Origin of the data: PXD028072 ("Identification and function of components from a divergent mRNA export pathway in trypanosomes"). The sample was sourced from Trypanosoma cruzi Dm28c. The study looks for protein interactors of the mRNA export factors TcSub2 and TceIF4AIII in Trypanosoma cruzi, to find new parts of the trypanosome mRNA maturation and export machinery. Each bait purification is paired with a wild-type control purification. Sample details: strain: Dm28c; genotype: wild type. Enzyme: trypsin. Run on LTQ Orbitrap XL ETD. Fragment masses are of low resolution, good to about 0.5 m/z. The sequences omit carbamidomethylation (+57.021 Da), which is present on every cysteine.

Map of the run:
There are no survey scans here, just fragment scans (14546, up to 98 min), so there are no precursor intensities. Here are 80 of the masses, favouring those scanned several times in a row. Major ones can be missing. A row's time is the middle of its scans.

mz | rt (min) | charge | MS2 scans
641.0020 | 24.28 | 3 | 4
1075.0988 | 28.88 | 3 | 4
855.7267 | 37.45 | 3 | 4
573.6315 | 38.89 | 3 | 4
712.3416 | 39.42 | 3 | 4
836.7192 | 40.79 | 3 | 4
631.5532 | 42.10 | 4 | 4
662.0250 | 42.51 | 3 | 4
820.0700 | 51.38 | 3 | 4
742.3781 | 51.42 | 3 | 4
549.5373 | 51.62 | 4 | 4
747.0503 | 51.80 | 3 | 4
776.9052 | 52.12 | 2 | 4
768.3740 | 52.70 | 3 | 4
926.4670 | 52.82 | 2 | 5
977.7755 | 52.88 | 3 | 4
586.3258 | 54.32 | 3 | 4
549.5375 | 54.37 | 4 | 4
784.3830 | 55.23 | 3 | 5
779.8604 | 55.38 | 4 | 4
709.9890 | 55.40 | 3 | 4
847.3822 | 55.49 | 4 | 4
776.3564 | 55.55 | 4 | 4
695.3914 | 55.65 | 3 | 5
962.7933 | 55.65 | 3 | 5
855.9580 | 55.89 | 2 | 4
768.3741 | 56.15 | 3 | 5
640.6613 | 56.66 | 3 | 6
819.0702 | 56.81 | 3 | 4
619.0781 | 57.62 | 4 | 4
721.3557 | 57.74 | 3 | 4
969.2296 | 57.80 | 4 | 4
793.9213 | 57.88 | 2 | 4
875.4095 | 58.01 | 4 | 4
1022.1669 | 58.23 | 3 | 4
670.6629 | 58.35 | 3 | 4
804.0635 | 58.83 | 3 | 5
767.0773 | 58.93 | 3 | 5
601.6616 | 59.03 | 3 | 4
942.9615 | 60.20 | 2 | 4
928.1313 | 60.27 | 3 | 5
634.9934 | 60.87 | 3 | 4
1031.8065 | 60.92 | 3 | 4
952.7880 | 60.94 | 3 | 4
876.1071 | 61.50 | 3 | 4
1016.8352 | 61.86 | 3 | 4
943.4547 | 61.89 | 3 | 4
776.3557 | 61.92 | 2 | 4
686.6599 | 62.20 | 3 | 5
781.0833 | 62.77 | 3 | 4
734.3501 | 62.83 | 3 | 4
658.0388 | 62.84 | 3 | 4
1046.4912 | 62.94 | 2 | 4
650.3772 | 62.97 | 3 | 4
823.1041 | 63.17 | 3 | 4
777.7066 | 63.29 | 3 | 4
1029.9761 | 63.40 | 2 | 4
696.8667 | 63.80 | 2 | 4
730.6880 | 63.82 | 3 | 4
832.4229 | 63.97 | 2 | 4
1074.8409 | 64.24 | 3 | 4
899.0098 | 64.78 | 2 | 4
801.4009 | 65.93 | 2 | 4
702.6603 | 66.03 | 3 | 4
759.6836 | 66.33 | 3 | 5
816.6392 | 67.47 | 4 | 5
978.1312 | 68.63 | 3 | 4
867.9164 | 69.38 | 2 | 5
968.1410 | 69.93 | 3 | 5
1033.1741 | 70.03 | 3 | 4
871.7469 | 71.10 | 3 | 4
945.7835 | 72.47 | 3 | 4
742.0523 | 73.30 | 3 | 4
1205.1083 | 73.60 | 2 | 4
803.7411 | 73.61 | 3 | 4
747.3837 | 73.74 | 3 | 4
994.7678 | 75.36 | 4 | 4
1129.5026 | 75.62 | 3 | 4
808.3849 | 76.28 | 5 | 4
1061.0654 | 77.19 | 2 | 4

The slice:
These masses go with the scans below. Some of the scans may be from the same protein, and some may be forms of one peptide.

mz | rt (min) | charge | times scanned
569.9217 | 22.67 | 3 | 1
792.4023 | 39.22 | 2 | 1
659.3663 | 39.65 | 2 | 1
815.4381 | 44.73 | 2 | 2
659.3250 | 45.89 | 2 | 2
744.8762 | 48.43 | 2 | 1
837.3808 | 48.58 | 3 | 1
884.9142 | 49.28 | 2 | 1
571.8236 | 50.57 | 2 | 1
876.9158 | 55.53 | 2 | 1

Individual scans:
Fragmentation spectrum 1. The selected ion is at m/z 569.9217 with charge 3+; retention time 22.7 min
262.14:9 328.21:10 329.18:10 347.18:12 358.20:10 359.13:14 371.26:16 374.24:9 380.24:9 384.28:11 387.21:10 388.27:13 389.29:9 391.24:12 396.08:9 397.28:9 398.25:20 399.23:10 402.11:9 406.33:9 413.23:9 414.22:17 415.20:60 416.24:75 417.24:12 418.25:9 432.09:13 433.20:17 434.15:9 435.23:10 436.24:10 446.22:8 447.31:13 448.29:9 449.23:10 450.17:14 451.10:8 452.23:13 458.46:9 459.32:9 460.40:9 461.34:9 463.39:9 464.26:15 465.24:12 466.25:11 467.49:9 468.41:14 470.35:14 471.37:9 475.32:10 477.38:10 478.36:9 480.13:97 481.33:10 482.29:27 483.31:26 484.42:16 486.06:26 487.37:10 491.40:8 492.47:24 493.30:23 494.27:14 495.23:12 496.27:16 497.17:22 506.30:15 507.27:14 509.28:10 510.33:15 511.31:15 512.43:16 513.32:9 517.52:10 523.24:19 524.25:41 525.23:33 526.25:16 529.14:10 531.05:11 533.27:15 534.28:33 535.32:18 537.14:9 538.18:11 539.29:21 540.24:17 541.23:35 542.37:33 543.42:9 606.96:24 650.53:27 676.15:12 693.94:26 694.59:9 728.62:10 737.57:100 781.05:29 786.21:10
Sequences that fit: {"FSSSSGYGGGSSRVCGR": "85%"}
From: Keratin, type I cytoskeletal 9 (KRT9, P35527, Homo sapiens) (or a close relative), a common contaminant
Fragment assignments: y12^2 606.96; y14^2 693.94; y15^2 737.57; y16^2 781.05; b5 496.27

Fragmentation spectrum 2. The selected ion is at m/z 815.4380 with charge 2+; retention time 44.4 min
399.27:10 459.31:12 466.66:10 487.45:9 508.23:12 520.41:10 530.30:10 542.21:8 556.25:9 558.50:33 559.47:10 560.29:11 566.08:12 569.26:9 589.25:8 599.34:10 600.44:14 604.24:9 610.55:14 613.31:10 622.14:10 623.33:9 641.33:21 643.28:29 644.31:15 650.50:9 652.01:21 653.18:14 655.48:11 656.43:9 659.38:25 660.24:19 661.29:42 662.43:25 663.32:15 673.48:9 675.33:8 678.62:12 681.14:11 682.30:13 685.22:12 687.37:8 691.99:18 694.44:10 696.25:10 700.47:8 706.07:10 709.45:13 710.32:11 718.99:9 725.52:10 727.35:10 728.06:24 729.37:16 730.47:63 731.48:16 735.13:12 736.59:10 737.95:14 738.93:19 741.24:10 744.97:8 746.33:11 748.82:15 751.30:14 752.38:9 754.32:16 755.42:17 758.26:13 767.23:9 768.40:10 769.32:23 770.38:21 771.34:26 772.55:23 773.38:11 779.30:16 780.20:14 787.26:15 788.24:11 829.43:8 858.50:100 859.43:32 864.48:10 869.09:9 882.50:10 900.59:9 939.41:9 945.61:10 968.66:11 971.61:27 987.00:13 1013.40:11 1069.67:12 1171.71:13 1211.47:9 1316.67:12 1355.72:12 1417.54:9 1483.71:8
Sequences that fit: {"VLTSEEIGAGDVALQK": "50%", "VITSEEIGAGDVALQK": "50%"}
The I/L forms fit the peaks equally well.
From: Nucleolar protein 56 (TCDM_07668, V5AU06)
Fragment assignments for the leading candidate: y4 459.31; y5 558.50; y6 673.48; y7 730.47; y9 858.50; y10 971.61; y13 1316.67; y14^2 709.45; b5 530.30; b6 659.38; b8 829.43; b9 900.59; b12 1171.71; b14 1355.72; b6-18 641.33; b9-18 882.50; y5+i 559.47; y7+i 731.48; y9+i 859.43

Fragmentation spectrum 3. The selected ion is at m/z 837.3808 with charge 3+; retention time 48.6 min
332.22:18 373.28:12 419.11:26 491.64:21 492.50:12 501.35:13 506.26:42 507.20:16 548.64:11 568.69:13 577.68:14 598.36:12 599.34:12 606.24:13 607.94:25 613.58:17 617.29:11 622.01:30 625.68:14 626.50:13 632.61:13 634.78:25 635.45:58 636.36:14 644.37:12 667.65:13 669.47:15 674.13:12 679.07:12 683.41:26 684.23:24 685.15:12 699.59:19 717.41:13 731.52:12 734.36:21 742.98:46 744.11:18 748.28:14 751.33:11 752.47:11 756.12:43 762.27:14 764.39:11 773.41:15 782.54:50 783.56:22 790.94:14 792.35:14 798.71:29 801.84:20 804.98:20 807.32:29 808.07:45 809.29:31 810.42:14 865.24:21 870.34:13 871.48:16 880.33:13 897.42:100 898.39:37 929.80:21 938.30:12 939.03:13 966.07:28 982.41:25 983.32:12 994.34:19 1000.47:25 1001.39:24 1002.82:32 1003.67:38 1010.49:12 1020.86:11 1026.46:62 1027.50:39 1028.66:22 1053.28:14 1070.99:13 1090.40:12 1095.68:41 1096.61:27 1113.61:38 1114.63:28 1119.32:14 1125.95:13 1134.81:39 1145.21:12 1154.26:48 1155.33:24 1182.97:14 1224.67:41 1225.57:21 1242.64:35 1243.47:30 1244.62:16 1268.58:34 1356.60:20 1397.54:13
Sequences that fit: {"EIETYHNLLEGGQEDFESSGAGK": "99%"}
From: Keratin, type I cytoskeletal 9 (KRT9, P35527, Homo sapiens) (or a close relative), a common contaminant
Fragment assignments: y4 332.22; y5 419.11; y6 506.26; y8 782.54; y9 897.42; y10 1026.46; y12^2 606.24; y13 1268.58; y13^2 634.78; y14 1397.54; y14^2 699.59; y15^2 756.12; y21^2 1134.81; b6 773.41; b8 1000.47; b9 1113.61; b10 1242.64; b10^2 622.01; b12 1356.60; b12^2 679.07; b13^2 742.98; b14^2 807.32; b17^2 1002.82; b21^2 1154.26; y7-18 617.29; y8-18 764.39; b10-18 1224.67; b21-18^2 1145.21; y6+i 507.20; y8+i 783.56; y9+i 898.39; y10+i 1027.50; b9+i 1114.63; b10+i 1243.47

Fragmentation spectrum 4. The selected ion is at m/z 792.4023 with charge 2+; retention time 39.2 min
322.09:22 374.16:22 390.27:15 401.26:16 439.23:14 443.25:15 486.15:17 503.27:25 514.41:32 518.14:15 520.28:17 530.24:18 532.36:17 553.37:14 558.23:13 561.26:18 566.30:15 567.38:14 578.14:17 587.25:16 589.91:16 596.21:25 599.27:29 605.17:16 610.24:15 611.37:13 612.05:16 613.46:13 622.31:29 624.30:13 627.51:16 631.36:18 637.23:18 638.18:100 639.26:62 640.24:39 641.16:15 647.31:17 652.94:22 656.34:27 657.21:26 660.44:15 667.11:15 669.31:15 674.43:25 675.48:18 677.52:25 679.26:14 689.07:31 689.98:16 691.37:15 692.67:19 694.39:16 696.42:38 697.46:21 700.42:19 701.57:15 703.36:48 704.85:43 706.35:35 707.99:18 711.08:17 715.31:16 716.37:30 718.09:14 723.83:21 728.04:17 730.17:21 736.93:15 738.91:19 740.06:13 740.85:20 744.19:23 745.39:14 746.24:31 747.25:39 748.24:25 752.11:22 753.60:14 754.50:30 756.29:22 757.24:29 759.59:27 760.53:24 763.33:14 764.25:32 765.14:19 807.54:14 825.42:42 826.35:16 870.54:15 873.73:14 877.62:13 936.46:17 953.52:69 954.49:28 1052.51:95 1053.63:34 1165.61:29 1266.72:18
Sequences that fit: {"LGM[Oxidation]TLVQEPTTSYK": "99%"}
From: RESC1/2 CYTH-like domain-containing protein (TCDM_07183, V5BAI0)
Fragment assignments: y5 599.27; y6 696.42; y7 825.42; y8 953.52; y9 1052.51; y10 1165.61; y11 1266.72; b5 532.36; b6 631.36; y8-17 936.46; b4-18 401.26; y6+i 697.46; y7+i 826.35; y8+i 954.49; y9+i 1053.63

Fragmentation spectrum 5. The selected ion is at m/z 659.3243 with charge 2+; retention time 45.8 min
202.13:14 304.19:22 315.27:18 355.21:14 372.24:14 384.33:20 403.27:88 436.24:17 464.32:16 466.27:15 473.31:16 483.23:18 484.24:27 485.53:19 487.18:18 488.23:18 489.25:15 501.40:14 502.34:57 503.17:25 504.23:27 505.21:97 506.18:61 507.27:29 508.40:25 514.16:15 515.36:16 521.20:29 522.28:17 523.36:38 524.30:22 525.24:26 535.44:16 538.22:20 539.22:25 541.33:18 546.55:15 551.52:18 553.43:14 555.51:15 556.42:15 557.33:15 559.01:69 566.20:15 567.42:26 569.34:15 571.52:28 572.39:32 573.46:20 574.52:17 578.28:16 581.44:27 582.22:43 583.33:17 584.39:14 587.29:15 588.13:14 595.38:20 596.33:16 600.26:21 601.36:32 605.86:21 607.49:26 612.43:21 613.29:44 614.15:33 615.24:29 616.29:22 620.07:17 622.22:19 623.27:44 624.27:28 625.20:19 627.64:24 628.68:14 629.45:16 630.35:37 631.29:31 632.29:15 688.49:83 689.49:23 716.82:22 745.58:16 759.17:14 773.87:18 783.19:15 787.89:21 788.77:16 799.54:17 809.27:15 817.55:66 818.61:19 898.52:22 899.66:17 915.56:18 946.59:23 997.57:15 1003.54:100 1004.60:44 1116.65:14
Sequences that fit: {"SNLGEEWVVER": "99%"}
From: Retrotransposon hot spot (RHS) protein (TCDM_11175, V5B117)
Fragment assignments: y2 304.19; y3 403.27; y4 502.34; y5 688.49; y6 817.55; y7 946.59; y8 1003.54; y9 1116.65; y9^2 559.01; b2 202.13; b3 315.27; b4 372.24; b6 630.35; b8 915.56; b4-17 355.21; b5-17 484.24; b6-17 613.29; y4+i 503.17; y5+i 689.49; y6+i 818.61; y8+i 1004.60

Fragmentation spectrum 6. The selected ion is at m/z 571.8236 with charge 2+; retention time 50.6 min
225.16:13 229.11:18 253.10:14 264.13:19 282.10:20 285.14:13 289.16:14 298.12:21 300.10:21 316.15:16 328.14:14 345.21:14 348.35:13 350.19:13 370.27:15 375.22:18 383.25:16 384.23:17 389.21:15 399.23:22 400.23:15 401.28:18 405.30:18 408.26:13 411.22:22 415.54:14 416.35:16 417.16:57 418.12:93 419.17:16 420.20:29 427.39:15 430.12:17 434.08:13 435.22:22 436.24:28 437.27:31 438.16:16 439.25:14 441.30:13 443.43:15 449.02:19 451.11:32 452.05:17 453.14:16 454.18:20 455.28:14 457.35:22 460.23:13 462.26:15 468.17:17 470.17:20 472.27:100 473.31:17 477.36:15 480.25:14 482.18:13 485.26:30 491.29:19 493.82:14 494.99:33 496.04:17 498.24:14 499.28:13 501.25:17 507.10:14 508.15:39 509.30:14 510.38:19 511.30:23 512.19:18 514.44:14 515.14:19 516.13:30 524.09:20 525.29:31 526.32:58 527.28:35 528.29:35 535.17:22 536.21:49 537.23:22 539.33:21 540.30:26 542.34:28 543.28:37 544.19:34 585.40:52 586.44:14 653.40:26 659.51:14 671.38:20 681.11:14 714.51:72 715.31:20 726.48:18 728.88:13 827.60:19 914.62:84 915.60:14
Sequences that fit: {"VESIEIPSLR": "99%"}
From: CTP synthase (TCDM_01016, V5BQU2)
Fragment assignments: y3 375.22; y4 472.27; y5 585.40; y6 714.51; y7 827.60; y8 914.62; b2 229.11; b3 316.15; b6 671.38; b3-18 298.12; b4-18 411.22; b5-18 540.30; b6-18 653.40; a4 401.28; y4+i 473.31; y5+i 586.44; y6+i 715.31; y8+i 915.60

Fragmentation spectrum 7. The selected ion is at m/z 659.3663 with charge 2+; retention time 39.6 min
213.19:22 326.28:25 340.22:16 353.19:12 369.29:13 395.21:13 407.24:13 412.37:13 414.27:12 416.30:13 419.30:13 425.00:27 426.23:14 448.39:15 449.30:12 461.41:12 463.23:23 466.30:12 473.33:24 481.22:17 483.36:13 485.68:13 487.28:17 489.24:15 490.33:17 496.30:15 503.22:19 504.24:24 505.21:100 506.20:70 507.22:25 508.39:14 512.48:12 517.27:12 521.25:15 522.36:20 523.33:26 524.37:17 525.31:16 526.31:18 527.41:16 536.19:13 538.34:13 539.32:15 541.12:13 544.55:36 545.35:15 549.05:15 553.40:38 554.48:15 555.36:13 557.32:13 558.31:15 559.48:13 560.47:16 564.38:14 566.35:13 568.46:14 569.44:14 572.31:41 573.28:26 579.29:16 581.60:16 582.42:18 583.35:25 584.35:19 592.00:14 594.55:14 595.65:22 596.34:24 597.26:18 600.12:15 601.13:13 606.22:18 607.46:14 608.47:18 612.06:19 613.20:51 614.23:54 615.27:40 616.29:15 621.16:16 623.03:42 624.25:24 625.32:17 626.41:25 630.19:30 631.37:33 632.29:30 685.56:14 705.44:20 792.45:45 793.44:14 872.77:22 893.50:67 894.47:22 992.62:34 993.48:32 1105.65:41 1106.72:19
Sequences that fit: {"VIIVTSDENSLK": "99%"}
From: Paraflagellar rod component (TCDM_03482, V5BJ29)
Fragment assignments: y4 461.41; y6 705.44; y7 792.45; y8 893.50; y9 992.62; y10 1105.65; y10^2 553.40; b2 213.19; b3 326.28; y7+i 793.44; y8+i 894.47; y10+i 1106.72

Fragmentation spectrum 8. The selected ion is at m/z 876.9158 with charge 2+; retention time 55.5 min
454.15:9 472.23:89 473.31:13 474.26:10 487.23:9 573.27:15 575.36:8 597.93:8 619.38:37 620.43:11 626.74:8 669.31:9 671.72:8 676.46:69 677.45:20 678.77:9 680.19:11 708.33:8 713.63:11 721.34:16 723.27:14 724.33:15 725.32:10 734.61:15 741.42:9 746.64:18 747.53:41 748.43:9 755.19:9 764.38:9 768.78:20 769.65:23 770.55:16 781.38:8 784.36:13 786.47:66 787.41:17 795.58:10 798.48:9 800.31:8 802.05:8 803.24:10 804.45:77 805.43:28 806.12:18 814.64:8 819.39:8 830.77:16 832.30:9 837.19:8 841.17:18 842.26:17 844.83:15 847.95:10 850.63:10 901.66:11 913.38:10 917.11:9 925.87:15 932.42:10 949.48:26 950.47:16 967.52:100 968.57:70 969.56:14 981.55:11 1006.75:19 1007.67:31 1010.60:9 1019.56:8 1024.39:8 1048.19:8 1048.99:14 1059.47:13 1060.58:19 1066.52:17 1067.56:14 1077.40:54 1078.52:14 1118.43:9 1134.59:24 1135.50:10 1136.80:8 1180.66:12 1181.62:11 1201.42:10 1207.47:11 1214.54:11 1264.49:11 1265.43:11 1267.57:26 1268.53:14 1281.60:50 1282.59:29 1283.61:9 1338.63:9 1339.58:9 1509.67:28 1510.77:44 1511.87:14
Sequences that fit: {"DVAEASNVYGAGFPMPK": "99%"}
From: 40S ribosomal protein S26 (TCDM_14426, V5BQE2)
Fragment assignments: y4 472.23; y5 619.38; y6 676.46; y7 747.53; y8 804.45; y9 967.52; y10 1066.52; y11 1180.66; y12 1267.57; y13 1338.63; y14^2 734.61; b6 573.27; b8 786.47; b9 949.48; b11 1077.40; b12 1134.59; b13 1281.60; b15 1509.67; b7-18 669.31; b9-17 932.42; b11-18 1059.47; b11-17 1060.58; y4+i 473.31; y5+i 620.43; y6+i 677.45; y7+i 748.43; b8+i 787.41; y8+i 805.43; b9+i 950.47; y9+i 968.57; b11+i 1078.52; b12+i 1135.50; y12+i 1268.53; b13+i 1282.59; y13+i 1339.58

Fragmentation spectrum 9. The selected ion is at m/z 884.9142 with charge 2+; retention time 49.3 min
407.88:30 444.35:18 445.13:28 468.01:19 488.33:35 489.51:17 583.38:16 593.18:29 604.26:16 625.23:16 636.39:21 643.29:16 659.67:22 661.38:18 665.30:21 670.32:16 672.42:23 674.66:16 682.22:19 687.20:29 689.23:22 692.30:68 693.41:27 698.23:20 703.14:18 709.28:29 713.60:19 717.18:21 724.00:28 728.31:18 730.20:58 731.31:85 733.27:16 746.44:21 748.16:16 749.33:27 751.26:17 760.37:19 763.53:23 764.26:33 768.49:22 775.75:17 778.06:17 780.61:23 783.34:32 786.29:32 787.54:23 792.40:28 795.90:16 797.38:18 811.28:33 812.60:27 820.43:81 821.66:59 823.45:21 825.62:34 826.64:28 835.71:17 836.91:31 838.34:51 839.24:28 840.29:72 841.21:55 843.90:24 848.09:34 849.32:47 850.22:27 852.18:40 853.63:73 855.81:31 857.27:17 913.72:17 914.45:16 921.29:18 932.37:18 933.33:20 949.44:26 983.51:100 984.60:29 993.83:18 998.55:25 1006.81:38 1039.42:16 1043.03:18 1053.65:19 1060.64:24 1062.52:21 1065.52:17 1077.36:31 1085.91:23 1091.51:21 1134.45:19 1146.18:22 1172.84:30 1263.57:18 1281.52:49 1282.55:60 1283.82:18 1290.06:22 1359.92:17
Relative to scan 8, the neutral mass is about 16.00 Da heavier. Shared peaks include scan 8's b8, b9, b11, b12 and b13. Shifted by that mass: scan 8's y4 to 488.33, y6 to 692.30, y7 to 763.53, y8 to 820.43, y9 to 983.51.
Sequences that fit: {"DVAEASNVYGAGFPM[Oxidation]PK": "99%"}
From: 40S ribosomal protein S26 (TCDM_14426, V5BQE2)
Fragment assignments: y4 488.33; y6 692.30; y7 763.53; y8 820.43; y9 983.51; y15^2 778.06; b7 687.20; b8 786.29; b9 949.44; b11 1077.36; b12 1134.45; b13 1281.52; b7-17 670.32; b9-17 932.37; b13-18 1263.57; y6+i 693.41; y9+i 984.60

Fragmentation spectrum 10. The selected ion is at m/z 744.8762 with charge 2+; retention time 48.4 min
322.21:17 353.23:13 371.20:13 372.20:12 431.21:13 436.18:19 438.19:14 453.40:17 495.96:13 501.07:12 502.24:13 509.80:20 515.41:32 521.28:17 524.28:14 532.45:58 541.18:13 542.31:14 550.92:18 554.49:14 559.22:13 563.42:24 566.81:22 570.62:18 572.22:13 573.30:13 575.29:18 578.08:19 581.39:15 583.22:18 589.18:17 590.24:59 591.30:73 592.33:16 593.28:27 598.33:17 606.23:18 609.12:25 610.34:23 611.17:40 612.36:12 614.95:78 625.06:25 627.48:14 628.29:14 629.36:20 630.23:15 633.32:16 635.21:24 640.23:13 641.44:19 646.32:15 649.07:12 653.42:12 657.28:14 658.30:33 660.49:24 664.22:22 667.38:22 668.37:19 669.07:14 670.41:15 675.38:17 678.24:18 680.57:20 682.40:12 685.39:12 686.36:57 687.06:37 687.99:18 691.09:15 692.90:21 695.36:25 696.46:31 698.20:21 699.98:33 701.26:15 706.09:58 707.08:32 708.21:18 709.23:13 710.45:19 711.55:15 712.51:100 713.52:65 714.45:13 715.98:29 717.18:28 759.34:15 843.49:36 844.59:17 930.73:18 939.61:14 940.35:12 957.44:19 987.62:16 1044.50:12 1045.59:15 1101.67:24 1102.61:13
Sequences that fit: {"SGNEGGGSIPTPLFR": "95%"}
From: Paraflagellar rod component (TCDM_03482, V5BJ29)
Fragment assignments: y2 322.21; y4 532.45; y5 633.32; y7 843.49; y8 930.73; y9 987.62; y10 1044.50; y11 1101.67; b6 502.24; b7 559.22; b8 646.32; b9 759.34; b11 957.44; b4-17 371.20; y7+i 844.59; y11+i 1102.61

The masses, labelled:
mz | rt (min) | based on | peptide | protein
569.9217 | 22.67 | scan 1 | FSSSSGYGGGSSRVCGR | KRT9 of Homo sapiens (or a close relative), a contaminant
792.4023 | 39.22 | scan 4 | LGM[Oxidation]TLVQEPTTSYK | RESC1/2 CYTH-like domain-containing protein (V5BAI0)
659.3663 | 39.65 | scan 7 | VIIVTSDENSLK | Paraflagellar rod component (V5BJ29)
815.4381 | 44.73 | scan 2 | VLTSEEIGAGDVALQK (I or L uncertain) | Nucleolar protein 56 (V5AU06)
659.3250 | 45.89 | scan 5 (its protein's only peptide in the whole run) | SNLGEEWVVER | Retrotransposon hot spot (RHS) protein (V5B117) (rests on one peptide)
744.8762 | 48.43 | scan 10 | SGNEGGGSIPTPLFR | Paraflagellar rod component (V5BJ29)
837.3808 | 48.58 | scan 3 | EIETYHNLLEGGQEDFESSGAGK | KRT9 of Homo sapiens (or a close relative), a contaminant
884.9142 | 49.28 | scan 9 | DVAEASNVYGAGFPM[Oxidation]PK | 40S ribosomal protein S26 (V5BQE2)
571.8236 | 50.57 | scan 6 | VESIEIPSLR | CTP synthase (V5BQU2)
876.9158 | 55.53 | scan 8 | DVAEASNVYGAGFPMPK | 40S ribosomal protein S26 (V5BQE2)

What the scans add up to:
- Scans 1 and 3: 2 peptides of Keratin, type I cytoskeletal 9 (KRT9, P35527, Homo sapiens), a common contaminant. These scans cover residues 47-63 and 450-472 of its 623 residues.
- Scans 7 and 10: 2 peptides of Paraflagellar rod component (TCDM_03482, V5BJ29). These scans cover residues 147-161 and 461-472 of its 715 residues.